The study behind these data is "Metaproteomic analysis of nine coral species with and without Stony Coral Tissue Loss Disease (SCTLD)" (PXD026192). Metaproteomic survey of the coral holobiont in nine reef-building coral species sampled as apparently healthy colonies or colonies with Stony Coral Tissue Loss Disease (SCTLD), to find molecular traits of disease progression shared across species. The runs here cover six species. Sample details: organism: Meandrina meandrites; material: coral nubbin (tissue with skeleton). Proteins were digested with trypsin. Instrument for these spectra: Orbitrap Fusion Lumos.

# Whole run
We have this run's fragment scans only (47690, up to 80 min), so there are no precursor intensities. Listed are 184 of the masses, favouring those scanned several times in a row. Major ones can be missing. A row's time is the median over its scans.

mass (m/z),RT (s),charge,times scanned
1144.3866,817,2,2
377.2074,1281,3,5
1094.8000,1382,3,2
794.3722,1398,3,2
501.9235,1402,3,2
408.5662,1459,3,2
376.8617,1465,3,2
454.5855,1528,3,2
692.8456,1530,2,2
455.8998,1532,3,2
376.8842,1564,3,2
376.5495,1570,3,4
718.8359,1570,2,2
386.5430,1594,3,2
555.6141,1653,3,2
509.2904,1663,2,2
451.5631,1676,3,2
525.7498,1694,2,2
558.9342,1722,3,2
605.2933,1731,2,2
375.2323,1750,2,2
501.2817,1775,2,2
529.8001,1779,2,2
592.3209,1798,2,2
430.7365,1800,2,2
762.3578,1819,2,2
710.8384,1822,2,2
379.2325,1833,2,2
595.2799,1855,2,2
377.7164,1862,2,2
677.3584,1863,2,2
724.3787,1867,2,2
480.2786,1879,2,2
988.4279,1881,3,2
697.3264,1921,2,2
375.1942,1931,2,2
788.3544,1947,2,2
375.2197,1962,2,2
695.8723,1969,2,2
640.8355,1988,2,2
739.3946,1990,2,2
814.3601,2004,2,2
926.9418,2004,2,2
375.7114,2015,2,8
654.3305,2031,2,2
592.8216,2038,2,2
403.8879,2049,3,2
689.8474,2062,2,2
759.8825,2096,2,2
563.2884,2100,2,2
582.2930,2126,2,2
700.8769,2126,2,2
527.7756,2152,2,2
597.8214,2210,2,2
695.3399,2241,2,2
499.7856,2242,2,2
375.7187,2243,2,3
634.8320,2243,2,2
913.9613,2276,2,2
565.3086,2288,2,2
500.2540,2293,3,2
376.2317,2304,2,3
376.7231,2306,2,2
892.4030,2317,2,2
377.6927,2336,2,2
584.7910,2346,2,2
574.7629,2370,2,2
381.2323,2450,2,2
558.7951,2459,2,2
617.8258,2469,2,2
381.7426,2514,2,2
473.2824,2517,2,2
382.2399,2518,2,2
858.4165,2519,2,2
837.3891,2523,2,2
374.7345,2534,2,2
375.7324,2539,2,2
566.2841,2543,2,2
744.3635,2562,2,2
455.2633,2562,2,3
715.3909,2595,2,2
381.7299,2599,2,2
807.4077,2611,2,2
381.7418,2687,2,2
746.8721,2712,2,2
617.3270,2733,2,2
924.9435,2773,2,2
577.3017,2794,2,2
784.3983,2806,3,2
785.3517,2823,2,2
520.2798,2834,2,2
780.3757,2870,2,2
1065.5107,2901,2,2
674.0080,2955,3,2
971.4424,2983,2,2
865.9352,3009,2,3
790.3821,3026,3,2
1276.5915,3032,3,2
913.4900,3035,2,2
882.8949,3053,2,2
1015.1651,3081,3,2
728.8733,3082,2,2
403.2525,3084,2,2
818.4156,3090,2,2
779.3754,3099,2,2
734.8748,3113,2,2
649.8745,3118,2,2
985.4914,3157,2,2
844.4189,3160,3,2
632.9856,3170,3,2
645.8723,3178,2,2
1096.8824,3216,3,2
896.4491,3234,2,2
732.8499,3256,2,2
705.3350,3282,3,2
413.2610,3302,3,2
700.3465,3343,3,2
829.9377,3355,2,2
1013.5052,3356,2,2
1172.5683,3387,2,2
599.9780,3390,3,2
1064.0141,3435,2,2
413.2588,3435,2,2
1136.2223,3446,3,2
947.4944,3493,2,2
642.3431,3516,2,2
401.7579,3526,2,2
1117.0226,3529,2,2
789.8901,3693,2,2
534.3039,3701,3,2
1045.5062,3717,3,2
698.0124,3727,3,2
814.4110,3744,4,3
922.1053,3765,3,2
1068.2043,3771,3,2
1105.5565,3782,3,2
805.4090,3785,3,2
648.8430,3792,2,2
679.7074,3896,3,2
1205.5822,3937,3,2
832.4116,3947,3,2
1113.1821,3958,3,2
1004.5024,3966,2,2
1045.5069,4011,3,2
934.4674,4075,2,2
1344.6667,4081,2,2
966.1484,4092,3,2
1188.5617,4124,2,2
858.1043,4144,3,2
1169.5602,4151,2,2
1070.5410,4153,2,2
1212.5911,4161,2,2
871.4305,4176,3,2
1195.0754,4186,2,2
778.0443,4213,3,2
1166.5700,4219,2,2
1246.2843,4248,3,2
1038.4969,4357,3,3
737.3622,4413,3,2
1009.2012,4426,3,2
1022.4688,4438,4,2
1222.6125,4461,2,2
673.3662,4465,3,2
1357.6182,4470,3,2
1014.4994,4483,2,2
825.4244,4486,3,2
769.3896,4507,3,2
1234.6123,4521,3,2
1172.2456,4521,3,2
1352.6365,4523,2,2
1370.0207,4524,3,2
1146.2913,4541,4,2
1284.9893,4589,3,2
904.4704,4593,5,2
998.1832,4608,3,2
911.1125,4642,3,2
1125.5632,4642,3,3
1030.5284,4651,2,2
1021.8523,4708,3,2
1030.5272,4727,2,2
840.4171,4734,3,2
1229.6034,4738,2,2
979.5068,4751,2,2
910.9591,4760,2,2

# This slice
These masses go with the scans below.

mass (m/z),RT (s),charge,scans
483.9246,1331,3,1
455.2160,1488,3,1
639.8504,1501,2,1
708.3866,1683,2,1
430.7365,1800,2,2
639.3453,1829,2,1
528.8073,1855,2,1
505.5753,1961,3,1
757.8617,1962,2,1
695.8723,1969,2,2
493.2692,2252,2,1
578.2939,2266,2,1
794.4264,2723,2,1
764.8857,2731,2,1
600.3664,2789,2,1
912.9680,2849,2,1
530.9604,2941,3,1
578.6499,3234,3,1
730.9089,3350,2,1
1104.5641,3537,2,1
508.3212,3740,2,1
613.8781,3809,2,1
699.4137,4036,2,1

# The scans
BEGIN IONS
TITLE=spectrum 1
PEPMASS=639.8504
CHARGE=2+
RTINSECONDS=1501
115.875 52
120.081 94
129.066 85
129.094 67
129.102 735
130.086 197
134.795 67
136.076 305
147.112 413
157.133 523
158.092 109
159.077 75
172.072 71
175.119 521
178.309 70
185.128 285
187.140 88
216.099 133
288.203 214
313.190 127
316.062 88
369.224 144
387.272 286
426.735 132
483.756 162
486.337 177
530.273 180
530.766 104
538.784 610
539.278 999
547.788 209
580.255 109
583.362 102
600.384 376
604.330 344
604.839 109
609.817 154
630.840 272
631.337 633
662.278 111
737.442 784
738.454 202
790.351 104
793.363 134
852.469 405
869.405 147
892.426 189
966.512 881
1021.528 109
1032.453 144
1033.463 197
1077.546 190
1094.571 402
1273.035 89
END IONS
Fragment annotation:
- 175.119: y1
- 288.203: y2
- 387.272: y3
- 486.337: y4
- 852.469: y7
- 426.735: y7^2+
- 966.512: y8
- 483.756: y8^2+
- 1094.571: y9
- 547.788: y9^2+
- 604.330: y10^2+
- 185.128: b2
- 313.190: b3
- 793.363: b7
- 892.426: b8
- 158.092: y1-NH3
- 583.362: y5-H2O
- 1077.546: y9-NH3
- 538.784: y9-H2O^2+
- 539.278: y9-NH3^2+
- 157.133: a2
- 630.840: p-H2O^2+
- 631.337: p-NH3^2+
Ranking:
1) ALQNNHDVVLR (high)

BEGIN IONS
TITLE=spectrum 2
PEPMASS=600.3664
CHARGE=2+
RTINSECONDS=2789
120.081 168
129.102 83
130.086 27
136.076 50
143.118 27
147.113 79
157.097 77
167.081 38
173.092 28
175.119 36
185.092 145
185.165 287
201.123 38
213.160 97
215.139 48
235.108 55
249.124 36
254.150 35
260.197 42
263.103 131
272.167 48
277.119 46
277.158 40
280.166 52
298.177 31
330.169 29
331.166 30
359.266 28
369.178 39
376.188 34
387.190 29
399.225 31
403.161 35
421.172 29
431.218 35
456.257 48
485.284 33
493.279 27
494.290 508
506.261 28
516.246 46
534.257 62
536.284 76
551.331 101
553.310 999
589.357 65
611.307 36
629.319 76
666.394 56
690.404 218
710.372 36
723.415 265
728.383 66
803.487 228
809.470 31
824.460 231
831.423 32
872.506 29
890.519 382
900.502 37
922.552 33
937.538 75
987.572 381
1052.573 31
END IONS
Fragment annotation:
- 147.113: y1
- 260.197: y2
- 589.357: y5
- 690.404: y6
- 803.487: y7
- 890.519: y8
- 987.572: y9
- 494.290: y9^2+
- 213.160: b2
- 129.102: y1-H2O
- 130.086: y1-NH3
- 872.506: y8-H2O
- 485.284: y9-H2O^2+
- 185.165: a2
- 280.166: internal LPS-H2O
- 298.177: internal LPS
- 399.225: internal PSIT
Ranking:
1) VLPSITSEILK (high)

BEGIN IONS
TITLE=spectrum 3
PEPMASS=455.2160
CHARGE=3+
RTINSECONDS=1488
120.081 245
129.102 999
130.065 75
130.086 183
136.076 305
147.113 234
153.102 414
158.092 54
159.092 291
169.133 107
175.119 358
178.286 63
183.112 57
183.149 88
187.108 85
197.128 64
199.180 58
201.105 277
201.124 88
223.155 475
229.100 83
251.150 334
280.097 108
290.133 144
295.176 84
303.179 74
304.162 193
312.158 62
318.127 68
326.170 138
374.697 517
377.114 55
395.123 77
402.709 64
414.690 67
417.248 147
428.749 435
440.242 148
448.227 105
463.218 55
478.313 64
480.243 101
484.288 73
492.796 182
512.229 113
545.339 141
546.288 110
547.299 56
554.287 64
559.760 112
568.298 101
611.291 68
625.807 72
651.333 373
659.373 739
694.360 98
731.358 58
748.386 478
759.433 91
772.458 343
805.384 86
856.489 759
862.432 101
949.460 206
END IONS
Fragment annotation:
- 175.119: y1
- 303.179: y3
- 440.242: y4
- 554.287: y5
- 651.333: y6
- 326.170: y6^2+
- 748.386: y7
- 374.697: y7^2+
- 862.432: y8
- 949.460: y9
- 229.100: b2
- 158.092: y1-NH3
- 731.358: y7-NH3
- 559.760: y10-NH3^2+
- 201.105: a2
- 159.092: immonium W
Ranking:
1) PMWSNPPNHGAR (high)

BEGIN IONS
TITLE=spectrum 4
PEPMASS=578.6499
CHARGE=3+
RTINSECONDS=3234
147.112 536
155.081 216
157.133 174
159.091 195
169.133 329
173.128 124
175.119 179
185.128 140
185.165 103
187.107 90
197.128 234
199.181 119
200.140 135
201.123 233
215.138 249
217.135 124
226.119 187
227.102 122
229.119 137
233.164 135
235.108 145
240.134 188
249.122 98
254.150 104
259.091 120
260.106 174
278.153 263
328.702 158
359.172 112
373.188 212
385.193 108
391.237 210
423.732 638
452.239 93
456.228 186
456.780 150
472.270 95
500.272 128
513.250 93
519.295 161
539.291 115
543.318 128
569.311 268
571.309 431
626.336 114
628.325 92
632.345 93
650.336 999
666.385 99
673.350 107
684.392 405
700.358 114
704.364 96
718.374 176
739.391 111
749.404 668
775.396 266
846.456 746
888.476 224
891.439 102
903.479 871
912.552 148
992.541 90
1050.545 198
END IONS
Fragment annotation:
- 147.112: y1
- 278.153: y2
- 391.237: y3
- 519.295: y4
- 650.336: y5
- 749.404: y6
- 846.456: y7
- 423.732: y7^2+
- 903.479: y8
- 452.239: y8^2+
- 1050.545: y9
- 185.128: b2
- 571.309: b5
- 684.392: b6
- 888.476: b8
- 666.385: b6-H2O
- 157.133: a2
- 155.081: internal GP
- 169.133: internal PV-CO
- 197.128: internal PV
- 200.140: internal AK
- 254.150: internal GPV
- 259.091: internal EE
- 260.106: internal MQ
- 359.172: internal VMQ
- 373.188: internal MQI
- 385.193: internal GPVM
- 456.228: internal PVMQ
- 500.272: internal KEEI
- 569.311: internal PVMQI
Ranking:
1) IAKEEIFGPVMQIMK (high)

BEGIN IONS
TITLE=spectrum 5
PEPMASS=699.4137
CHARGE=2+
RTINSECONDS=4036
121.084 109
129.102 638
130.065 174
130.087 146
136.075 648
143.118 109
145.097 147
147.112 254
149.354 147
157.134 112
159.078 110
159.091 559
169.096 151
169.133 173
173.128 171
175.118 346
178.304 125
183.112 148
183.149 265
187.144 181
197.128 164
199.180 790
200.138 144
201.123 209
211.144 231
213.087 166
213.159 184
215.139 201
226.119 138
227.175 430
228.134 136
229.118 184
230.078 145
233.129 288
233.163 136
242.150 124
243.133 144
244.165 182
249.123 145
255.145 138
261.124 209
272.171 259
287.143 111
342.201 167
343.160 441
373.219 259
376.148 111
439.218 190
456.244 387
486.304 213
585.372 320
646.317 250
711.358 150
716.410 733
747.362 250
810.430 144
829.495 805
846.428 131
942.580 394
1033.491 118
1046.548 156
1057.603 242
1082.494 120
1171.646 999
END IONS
Fragment annotation:
- 175.118: y1
- 272.171: y2
- 373.219: y3
- 486.304: y4
- 585.372: y5
- 716.410: y6
- 829.495: y7
- 942.580: y8
- 1057.603: y9
- 1171.646: y10
- 227.175: b2
- 456.244: b4
- 255.145: y2-NH3
- 439.218: b4-NH3
- 199.180: a2
- 187.144: internal LT-CO
- 197.128: internal LT-H2O
- 200.138: internal IN-CO
- 201.123: internal DL-CO
- 213.159: internal VL
- 215.139: internal LT
- 228.134: internal IN
- 229.118: internal DL
- 230.078: internal ND
- 342.201: internal DLL
- 343.160: internal IND
Ranking:
1) LINDLLMVLTPR (high)

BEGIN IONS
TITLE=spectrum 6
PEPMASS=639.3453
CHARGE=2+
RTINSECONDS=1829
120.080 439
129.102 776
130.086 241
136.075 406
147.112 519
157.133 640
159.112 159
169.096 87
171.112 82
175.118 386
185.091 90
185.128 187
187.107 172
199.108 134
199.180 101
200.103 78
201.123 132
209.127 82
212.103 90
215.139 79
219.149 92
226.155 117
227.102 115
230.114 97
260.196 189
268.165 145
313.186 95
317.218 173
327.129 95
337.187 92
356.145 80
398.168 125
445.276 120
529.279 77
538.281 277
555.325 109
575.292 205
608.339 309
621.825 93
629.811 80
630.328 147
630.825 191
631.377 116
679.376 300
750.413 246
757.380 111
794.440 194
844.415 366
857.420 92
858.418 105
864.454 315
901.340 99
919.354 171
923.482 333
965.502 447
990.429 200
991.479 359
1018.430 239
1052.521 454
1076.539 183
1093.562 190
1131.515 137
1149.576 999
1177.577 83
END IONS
Fragment annotation:
- 147.112: y1
- 260.196: y2
- 317.218: y3
- 445.276: y4
- 608.339: y5
- 679.376: y6
- 750.413: y7
- 864.454: y8
- 965.502: y9
- 1093.562: y10
- 185.128: b2
- 313.186: b3
- 129.102: y1-H2O
- 130.086: y1-NH3
- 1076.539: y10-NH3
- 538.281: y10-H2O^2+
- 157.133: a2
- 630.825: p-NH3^2+
- 136.075: immonium Y
Ranking:
1) AIQTNAAYQGLK (high)

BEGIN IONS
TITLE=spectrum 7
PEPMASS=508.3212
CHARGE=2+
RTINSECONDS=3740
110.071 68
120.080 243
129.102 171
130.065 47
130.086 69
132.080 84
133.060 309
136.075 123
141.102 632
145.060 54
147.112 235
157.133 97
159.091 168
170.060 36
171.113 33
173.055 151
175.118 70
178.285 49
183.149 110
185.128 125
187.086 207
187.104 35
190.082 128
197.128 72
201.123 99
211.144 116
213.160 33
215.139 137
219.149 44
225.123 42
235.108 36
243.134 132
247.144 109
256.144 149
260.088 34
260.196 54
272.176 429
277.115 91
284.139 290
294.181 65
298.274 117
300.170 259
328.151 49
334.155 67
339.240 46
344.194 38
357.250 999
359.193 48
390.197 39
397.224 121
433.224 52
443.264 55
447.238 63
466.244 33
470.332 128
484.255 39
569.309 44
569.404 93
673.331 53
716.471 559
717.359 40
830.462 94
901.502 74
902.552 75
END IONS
Fragment annotation: no ion series assigned
Ranking: unidentified

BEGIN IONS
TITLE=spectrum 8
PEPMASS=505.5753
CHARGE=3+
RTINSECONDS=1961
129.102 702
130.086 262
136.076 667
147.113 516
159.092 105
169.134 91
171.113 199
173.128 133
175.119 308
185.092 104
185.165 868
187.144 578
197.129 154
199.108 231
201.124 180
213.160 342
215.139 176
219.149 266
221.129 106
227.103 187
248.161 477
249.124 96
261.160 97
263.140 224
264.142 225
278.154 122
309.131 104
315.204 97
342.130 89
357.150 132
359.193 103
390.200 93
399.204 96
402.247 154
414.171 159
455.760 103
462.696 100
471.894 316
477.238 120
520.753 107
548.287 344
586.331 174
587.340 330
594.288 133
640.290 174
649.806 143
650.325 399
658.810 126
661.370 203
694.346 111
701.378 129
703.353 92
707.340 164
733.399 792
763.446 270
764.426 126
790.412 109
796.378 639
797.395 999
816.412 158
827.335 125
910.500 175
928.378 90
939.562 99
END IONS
Fragment annotation:
- 147.113: y1
- 248.161: y2
- 587.340: y5
- 701.378: y6
- 816.412: y7
- 477.238: y8^2+
- 520.753: y9^2+
- 594.288: y10^2+
- 658.810: y11^2+
- 707.340: y12^2+
- 471.894: y12^3+
- 199.108: b2
- 928.378: b8
- 129.102: y1-H2O
- 130.086: y1-NH3
- 359.193: y3-H2O
- 649.806: y11-H2O^2+
- 171.113: a2
Ranking:
1) TPEFSHDNPLETK (high)

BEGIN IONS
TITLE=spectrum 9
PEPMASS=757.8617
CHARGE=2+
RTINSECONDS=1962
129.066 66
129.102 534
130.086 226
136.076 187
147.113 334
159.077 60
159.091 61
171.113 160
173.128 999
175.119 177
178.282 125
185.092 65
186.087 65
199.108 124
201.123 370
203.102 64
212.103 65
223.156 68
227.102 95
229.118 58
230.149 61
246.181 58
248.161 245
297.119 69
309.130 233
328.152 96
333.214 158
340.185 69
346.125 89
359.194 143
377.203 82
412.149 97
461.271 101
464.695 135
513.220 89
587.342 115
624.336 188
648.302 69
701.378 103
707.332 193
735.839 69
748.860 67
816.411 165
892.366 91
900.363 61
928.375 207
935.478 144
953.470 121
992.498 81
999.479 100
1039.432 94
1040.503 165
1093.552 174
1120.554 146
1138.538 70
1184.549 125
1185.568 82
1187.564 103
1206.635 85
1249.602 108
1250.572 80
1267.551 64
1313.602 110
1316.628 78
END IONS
The same neutral mass as scan 8, at another charge and at about the same time. The peaks in common include scan 8's b2, b8, y1, y2, y5, y6, y7 and y12^2+.
Fragment annotation:
- 147.113: y1
- 248.161: y2
- 377.203: y3
- 587.342: y5
- 701.378: y6
- 816.411: y7
- 953.470: y8
- 1040.503: y9
- 1187.564: y10
- 1316.628: y11
- 707.332: y12^2+
- 199.108: b2
- 328.152: b3
- 928.375: b8
- 464.695: b8^2+
- 513.220: b9^2+
- 1267.551: b11
- 129.102: y1-H2O
- 130.086: y1-NH3
- 230.149: y2-H2O
- 359.194: y3-H2O
- 171.113: a2
- 748.860: p-H2O^2+
- 340.185: internal PLE
Ranking:
1) TPEFSHDNPLETK (high)

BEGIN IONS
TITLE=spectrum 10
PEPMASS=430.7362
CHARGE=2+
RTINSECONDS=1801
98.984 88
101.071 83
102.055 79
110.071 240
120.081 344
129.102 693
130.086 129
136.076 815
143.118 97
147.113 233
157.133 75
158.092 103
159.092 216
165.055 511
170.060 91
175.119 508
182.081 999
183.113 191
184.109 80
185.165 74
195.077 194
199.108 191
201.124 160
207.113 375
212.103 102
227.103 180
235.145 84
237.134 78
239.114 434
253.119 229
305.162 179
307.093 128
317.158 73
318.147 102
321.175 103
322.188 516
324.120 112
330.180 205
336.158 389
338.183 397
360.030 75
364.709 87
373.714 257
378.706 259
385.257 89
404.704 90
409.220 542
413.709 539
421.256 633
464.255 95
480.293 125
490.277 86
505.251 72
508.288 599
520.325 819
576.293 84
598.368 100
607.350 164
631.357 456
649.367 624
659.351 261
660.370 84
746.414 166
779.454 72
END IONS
Fragment annotation:
- 175.119: y1
- 322.188: y2
- 421.256: y3
- 520.325: y4
- 649.367: y5
- 212.103: b3
- 158.092: y1-NH3
- 305.162: y2-NH3
- 631.357: y5-H2O
- 184.109: a3
- 102.055: immonium E
- 120.081: immonium F
Ranking:
1) GPGEVVFR (fairly high)

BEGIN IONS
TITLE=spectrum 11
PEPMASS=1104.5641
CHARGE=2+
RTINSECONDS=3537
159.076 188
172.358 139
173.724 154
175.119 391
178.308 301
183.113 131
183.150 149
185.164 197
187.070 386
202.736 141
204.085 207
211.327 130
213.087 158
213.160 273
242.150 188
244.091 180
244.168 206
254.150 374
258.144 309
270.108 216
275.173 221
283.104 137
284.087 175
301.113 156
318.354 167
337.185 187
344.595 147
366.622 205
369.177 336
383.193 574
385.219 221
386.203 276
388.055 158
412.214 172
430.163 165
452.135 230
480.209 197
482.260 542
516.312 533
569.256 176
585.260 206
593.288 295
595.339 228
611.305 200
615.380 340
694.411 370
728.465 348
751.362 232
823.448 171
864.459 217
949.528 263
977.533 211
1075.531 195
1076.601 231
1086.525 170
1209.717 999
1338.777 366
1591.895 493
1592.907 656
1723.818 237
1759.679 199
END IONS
Fragment annotation:
- 275.173: y2
- 516.312: y4
- 615.380: y5
- 728.465: y6
- 1209.717: y11
- 1591.895: y15
- 187.070: b2
- 244.091: b3
- 258.144: y2-NH3
- 385.219: y3-H2O
- 386.203: y3-NH3
- 159.076: a2
- 254.150: internal PGV
- 270.108: internal PGD
- 301.113: internal GDQ
- 369.177: internal PGDV
- 383.193: internal EPGV
- 482.260: internal PGDVI
- 595.339: internal PGDVIL
- 1592.907: y15 isotope
Ranking:
1) GEGDQEPGVEPGDVILVLQQK selected as M+1 (high)

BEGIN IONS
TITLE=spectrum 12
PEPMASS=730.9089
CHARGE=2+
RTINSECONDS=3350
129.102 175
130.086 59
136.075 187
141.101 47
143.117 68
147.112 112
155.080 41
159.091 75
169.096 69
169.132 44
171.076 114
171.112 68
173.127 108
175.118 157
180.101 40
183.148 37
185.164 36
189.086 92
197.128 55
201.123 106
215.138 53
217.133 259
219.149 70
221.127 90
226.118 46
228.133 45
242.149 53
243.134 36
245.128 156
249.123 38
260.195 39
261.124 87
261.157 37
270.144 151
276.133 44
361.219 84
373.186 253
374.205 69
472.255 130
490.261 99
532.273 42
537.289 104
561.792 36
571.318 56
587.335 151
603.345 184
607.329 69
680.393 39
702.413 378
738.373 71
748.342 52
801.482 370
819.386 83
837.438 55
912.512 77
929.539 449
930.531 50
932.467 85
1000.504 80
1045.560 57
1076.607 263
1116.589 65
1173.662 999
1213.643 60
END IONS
Fragment annotation:
- 175.118: y1
- 361.219: y3
- 490.261: y4
- 603.345: y5
- 702.413: y6
- 801.482: y7
- 929.539: y8
- 1076.607: y9
- 1173.662: y10
- 587.335: y10^2+
- 189.086: b2
- 532.273: b5
- 472.255: y4-H2O
- 912.512: y8-NH3
- 171.076: b2-H2O
- 270.144: b3-H2O
- 169.132: internal VP-CO
- 173.127: internal TV-CO
- 197.128: internal VP
- 201.123: internal TV
- 215.138: internal IE-CO
- 217.133: internal PF-CO
- 228.133: internal QV
- 243.134: internal IE
- 245.128: internal PF
- 276.133: internal FQ
- 373.186: internal PFQ
- 571.318: internal PFQVV
Ranking:
1) STVPFQVVIESVR (high)

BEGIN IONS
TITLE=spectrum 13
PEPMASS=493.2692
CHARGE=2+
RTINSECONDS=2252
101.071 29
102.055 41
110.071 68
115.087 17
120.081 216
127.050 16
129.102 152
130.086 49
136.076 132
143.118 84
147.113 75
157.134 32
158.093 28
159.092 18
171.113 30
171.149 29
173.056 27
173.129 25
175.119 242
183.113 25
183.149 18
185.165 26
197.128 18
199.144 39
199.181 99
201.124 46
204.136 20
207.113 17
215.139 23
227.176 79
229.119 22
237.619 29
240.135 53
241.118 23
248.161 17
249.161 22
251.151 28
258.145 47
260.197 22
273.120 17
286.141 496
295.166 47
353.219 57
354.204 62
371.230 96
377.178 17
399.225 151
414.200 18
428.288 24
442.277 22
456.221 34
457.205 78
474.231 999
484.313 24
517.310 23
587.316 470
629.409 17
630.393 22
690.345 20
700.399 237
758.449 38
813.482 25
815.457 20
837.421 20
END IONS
Fragment annotation:
- 175.119: y1
- 377.178: y3
- 474.231: y4
- 237.619: y4^2+
- 587.316: y5
- 700.399: y6
- 813.482: y7
- 173.056: b2
- 286.141: b3
- 399.225: b4
- 158.093: y1-NH3
- 273.120: y2-NH3
- 456.221: y4-H2O
- 457.205: y4-NH3
- 258.145: a3
- 371.230: a4
- 199.181: internal LL-CO
- 201.124: internal DL-CO
- 227.176: internal LL
- 229.119: internal DL
Ranking:
1) GDLLIPSDR (high)

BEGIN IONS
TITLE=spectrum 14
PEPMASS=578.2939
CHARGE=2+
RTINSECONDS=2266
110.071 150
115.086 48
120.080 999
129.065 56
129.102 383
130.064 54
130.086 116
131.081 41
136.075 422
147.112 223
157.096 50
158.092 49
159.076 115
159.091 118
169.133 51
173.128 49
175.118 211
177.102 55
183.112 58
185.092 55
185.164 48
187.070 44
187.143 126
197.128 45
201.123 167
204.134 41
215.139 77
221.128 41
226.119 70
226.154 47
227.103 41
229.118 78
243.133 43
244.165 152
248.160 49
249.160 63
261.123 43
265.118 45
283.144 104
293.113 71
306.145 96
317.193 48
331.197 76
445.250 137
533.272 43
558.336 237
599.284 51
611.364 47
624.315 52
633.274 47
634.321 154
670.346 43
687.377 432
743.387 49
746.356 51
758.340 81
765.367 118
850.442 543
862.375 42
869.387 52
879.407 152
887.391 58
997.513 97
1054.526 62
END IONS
Fragment annotation:
- 175.118: y1
- 317.193: y3
- 445.250: y4
- 558.336: y5
- 687.377: y6
- 850.442: y7
- 997.513: y8
- 1054.526: y9
- 159.076: b2
- 306.145: b3
- 158.092: y1-NH3
- 670.346: y6-NH3
- 131.081: a2
- 215.139: internal EL-CO
- 243.133: internal EL
- 265.118: internal YE-CO
- 293.113: internal YE
- 120.080: immonium F
- 136.075: immonium Y
Ranking:
1) TGFYELQAAR (high)

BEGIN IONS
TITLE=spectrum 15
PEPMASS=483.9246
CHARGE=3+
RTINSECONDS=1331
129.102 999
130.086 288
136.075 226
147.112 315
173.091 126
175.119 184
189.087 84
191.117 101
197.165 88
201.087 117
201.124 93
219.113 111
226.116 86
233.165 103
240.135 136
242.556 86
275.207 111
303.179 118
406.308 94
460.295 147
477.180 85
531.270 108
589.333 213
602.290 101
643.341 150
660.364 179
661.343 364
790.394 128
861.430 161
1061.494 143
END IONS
Fragment annotation:
- 147.112: y1
- 275.207: y2
- 661.343: y5
- 790.394: y6
- 861.430: y7
- 1061.494: y9
- 460.295: b4
- 589.333: b5
- 660.364: b6
- 129.102: y1-H2O
- 130.086: y1-NH3
- 643.341: b6-NH3
- 173.091: internal AE-CO
- 191.117: internal FA-CO
- 201.087: internal AE
- 219.113: internal FA
Ranking:
1) KLFAEAEEEQKK (high)

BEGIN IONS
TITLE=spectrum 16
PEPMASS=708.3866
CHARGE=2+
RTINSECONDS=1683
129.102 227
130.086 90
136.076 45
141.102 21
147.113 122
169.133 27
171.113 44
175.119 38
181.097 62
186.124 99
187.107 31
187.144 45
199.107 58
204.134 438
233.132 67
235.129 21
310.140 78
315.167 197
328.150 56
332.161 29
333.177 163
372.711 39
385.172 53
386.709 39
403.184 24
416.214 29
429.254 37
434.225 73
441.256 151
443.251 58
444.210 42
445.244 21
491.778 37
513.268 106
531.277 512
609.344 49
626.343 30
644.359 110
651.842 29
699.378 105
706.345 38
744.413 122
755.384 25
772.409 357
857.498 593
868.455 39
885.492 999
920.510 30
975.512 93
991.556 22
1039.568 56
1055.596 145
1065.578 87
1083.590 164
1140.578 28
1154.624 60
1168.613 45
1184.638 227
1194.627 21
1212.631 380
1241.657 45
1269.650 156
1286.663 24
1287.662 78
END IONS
Fragment annotation:
- 147.113: y1
- 204.134: y2
- 333.177: y3
- 434.225: y4
- 531.277: y5
- 644.359: y6
- 975.512: y9
- 651.842: y12^2+
- 171.113: b2
- 441.256: b4
- 609.344: b6
- 772.409: b7
- 386.709: b7^2+
- 885.492: b8
- 443.251: b8^2+
- 491.778: b9^2+
- 1083.590: b10
- 1212.631: b11
- 1269.650: b12
- 129.102: y1-H2O
- 130.086: y1-NH3
- 186.124: y2-H2O
- 187.107: y2-NH3
- 315.167: y3-H2O
- 416.214: y4-H2O
- 513.268: y5-H2O
- 626.343: y6-H2O
- 755.384: b7-NH3
- 868.455: b8-NH3
- 1065.578: b10-H2O
- 1194.627: b11-H2O
- 744.413: a7
- 857.498: a8
- 1055.596: a10
- 1184.638: a11
- 1241.657: a12
- 699.378: p-H2O^2+
- 181.097: internal PT-H2O
- 199.107: internal PT
- 310.140: internal PTE-H2O
- 328.150: internal PTE
- 332.161: internal PAY
- 385.172: internal PTEG
- 445.244: internal PAYL
- 136.076: immonium Y
Ranking:
1) LGNRPAYLPTEGK (high)

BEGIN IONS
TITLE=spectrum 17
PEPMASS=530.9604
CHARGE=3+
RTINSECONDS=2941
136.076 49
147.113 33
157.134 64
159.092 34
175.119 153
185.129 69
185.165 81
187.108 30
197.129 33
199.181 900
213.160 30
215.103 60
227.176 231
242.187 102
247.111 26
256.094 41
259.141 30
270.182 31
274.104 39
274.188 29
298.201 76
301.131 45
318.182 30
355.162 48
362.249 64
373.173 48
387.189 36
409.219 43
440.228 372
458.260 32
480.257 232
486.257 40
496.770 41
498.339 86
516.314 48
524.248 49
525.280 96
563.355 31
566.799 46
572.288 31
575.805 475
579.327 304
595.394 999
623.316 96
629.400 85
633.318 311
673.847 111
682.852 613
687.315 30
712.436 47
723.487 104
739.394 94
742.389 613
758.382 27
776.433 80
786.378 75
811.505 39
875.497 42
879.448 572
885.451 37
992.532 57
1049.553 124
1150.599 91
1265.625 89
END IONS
Fragment annotation: no ion series assigned
Ranking: unknown

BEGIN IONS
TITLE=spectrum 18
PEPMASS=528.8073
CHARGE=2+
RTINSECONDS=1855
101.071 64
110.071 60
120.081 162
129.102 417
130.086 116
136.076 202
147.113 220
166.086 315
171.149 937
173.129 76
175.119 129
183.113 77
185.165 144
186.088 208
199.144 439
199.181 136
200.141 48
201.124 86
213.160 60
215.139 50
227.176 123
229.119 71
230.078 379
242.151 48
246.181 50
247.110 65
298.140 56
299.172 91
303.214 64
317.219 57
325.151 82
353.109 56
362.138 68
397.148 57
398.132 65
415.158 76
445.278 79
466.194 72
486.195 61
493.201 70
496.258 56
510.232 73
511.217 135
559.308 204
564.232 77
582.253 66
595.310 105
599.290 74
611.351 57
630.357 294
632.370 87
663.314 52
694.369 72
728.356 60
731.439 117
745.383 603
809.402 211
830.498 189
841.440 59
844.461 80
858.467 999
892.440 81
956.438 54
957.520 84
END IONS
Fragment annotation:
- 147.113: y1
- 303.214: y2
- 745.383: y6
- 858.467: y7
- 199.144: b2
- 129.102: y1-H2O
- 130.086: y1-NH3
- 728.356: y6-NH3
- 841.440: y7-NH3
- 171.149: a2
Ranking:
1) VVLEPESRK (medium)

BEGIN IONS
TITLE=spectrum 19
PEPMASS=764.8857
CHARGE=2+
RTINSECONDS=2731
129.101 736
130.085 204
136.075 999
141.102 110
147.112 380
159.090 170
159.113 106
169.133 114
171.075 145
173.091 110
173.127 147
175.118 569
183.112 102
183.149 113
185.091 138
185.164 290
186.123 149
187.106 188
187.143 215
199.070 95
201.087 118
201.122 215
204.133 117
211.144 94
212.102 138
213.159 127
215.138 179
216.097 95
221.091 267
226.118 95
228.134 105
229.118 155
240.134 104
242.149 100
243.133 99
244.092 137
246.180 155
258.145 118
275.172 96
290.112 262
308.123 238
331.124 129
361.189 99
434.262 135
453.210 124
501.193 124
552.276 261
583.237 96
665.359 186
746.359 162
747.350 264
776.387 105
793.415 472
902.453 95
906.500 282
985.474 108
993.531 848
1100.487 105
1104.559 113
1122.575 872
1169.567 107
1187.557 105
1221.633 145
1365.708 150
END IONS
Fragment annotation:
- 175.118: y1
- 453.210: y3
- 552.276: y4
- 665.359: y5
- 793.415: y6
- 906.500: y7
- 993.531: y8
- 1122.575: y9
- 1221.633: y10
- 221.091: b2
- 308.123: b3
- 776.387: y6-NH3
- 1104.559: y9-H2O
- 290.112: b3-H2O
- 159.113: internal SV-CO
- 173.127: internal SI-CO
- 183.112: internal SI-H2O
- 185.164: internal IV-CO
- 187.106: internal SV
- 201.122: internal SI
- 213.159: internal IV
- 229.118: internal VE
- 242.149: internal IQ
- 136.075: immonium Y
Ranking:
1) YGSVESIQIVYDR (high)

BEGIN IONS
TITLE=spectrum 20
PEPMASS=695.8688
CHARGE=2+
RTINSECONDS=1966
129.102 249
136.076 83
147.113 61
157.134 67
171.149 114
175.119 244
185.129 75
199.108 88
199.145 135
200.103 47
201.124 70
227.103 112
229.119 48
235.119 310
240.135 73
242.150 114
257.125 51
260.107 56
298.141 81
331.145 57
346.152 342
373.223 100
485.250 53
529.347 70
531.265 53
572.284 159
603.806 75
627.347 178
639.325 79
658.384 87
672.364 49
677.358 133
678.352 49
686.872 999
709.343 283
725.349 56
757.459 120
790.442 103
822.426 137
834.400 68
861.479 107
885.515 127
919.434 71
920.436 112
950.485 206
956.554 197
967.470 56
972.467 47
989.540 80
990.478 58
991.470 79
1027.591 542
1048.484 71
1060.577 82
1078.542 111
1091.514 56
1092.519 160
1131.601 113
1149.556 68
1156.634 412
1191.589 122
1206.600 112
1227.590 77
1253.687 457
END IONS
Fragment annotation:
- 175.119: y1
- 485.250: y3
- 572.284: y4
- 709.343: y5
- 822.426: y6
- 950.485: y7
- 1078.542: y8
- 1206.600: y10
- 603.806: y10^2+
- 639.325: y11^2+
- 185.129: b2
- 242.150: b3
- 531.265: y8-NH3^2+
- 157.134: a2
- 200.103: internal AGA
- 257.125: internal GAQ
- 136.076: immonium Y
Ranking:
1) LAGAQQIHSFYR (high)
Further peaks fit a co-eluting peptide: HPEAAQVEQIIR, 2+, precursor 695.88. Ions: b2 235.119, y4 529.347, y5 658.384, y6 757.459, y7 885.515, y8 956.554, y9 1027.591, y10 1156.634, y11 1253.687

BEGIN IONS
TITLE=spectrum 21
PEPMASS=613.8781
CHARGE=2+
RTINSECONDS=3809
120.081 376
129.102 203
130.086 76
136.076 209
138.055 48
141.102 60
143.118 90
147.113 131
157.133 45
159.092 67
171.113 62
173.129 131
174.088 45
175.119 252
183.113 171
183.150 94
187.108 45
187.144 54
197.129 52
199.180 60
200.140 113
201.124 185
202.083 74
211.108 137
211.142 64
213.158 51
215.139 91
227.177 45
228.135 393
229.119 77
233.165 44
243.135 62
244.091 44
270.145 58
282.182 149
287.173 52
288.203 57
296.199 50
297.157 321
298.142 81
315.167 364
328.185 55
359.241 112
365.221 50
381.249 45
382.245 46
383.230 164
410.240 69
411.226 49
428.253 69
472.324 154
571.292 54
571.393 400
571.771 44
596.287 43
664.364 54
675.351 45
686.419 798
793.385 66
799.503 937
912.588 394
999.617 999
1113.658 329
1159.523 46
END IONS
Fragment annotation:
- 175.119: y1
- 288.203: y2
- 359.241: y3
- 472.324: y4
- 571.393: y5
- 686.419: y6
- 799.503: y7
- 912.588: y8
- 999.617: y9
- 1113.658: y10
- 228.135: b2
- 315.167: b3
- 428.253: b4
- 211.108: b2-NH3
- 297.157: b3-H2O
- 298.142: b3-NH3
- 410.240: b4-H2O
- 411.226: b4-NH3
- 200.140: a2
- 287.173: a3
- 173.129: internal SL-CO
- 174.088: internal NS-CO
- 183.113: internal SL-H2O
- 199.180: internal LL-CO
- 201.124: internal SL
- 202.083: internal NS
- 213.158: internal VL
- 227.177: internal LL
- 229.119: internal LD
- 328.185: internal LDV
Ranking:
1) INSLLDVLAIR (high)

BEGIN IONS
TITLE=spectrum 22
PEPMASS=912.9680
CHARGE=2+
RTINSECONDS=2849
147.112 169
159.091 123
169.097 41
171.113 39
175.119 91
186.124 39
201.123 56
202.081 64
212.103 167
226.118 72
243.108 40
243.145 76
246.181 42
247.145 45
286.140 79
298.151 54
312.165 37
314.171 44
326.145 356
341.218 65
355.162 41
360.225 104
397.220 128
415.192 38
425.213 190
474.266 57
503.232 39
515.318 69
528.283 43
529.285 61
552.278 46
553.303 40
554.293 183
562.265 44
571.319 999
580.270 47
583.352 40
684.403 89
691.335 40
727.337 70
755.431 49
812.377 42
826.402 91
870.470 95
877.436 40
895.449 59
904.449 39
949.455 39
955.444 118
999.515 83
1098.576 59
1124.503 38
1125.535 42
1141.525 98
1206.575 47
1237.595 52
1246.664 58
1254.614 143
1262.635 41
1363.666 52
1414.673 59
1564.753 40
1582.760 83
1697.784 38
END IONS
Fragment annotation:
- 147.112: y1
- 246.181: y2
- 360.225: y3
- 474.266: y4
- 571.319: y5
- 684.403: y6
- 870.470: y7
- 999.515: y8
- 1098.576: y9
- 1582.760: y13
- 243.145: b2
- 580.270: b5
- 727.337: b6
- 826.402: b7
- 955.444: b8
- 1141.525: b9
- 1254.614: b10
- 554.293: y5-NH3
- 1564.753: y13-H2O
- 226.118: b2-NH3
- 312.165: b3-H2O
- 562.265: b5-H2O
- 1124.503: b9-NH3
- 1237.595: b10-NH3
- 552.278: a5
- 904.449: p-NH3^2+
- 202.081: internal NS
- 212.103: internal PN
- 247.145: internal FV
- 326.145: internal PNN
- 397.220: internal WIP
- 425.213: internal PNNV
- 528.283: internal VEWI
- 159.091: immonium W
Ranking:
1) KNSSYFVEWIPNNVK (high)

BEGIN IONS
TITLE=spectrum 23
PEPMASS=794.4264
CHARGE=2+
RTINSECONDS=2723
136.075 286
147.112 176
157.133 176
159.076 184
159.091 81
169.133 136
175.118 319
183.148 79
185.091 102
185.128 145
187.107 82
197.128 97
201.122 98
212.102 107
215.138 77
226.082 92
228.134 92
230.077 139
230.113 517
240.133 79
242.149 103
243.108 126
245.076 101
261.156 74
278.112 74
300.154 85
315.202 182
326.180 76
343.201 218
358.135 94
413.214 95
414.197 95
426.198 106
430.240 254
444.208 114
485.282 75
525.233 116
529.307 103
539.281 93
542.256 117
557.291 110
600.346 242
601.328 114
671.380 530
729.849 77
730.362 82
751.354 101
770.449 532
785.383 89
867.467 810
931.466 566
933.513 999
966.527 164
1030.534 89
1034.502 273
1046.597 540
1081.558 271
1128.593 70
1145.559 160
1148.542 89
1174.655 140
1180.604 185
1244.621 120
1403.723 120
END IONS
Fragment annotation:
- 175.118: y1
- 430.240: y4
- 529.307: y5
- 600.346: y6
- 671.380: y7
- 770.449: y8
- 933.513: y9
- 1046.597: y10
- 1174.655: y11
- 1403.723: y13
- 185.128: b2
- 300.154: b3
- 414.197: b4
- 542.256: b5
- 326.180: y3-NH3
- 413.214: y4-NH3
- 525.233: b5-NH3
- 157.133: a2
- 185.091: internal SP
- 187.107: internal VS
- 230.077: internal DN
- 242.149: internal QL
- 243.108: internal NQ
- 358.135: internal DNQ
- 136.075: immonium Y
Ranking:
1) ALDNQLYVAAVSPAR (high)
Further peaks fit a co-eluting peptide: TGAIVDVPVGEGM[Oxidation]LGR, 2+, precursor 793.91. Ions: b2 159.076, b3 230.113, b6 557.291, y9 931.466, y10 1030.534, y11 1145.559, y12 1244.621

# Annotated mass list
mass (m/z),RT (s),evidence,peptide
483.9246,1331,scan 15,KLFAEAEEEQKK
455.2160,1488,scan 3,PMWSNPPNHGAR
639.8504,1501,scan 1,ALQNNHDVVLR
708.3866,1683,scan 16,LGNRPAYLPTEGK
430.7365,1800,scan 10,GPGEVVFR
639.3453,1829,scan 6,AIQTNAAYQGLK
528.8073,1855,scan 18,VVLEPESRK (uncertain)
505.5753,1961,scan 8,TPEFSHDNPLETK
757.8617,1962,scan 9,TPEFSHDNPLETK
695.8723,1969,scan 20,LAGAQQIHSFYR
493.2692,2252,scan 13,GDLLIPSDR
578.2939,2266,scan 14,TGFYELQAAR
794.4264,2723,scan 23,ALDNQLYVAAVSPAR
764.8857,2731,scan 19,YGSVESIQIVYDR
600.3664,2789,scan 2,VLPSITSEILK
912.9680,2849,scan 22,KNSSYFVEWIPNNVK
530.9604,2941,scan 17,unknown
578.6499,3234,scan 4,IAKEEIFGPVMQIMK
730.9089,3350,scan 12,STVPFQVVIESVR
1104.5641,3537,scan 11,GEGDQEPGVEPGDVILVLQQK selected as M+1
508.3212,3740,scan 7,unknown
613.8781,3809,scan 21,INSLLDVLAIR
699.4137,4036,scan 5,LINDLLMVLTPR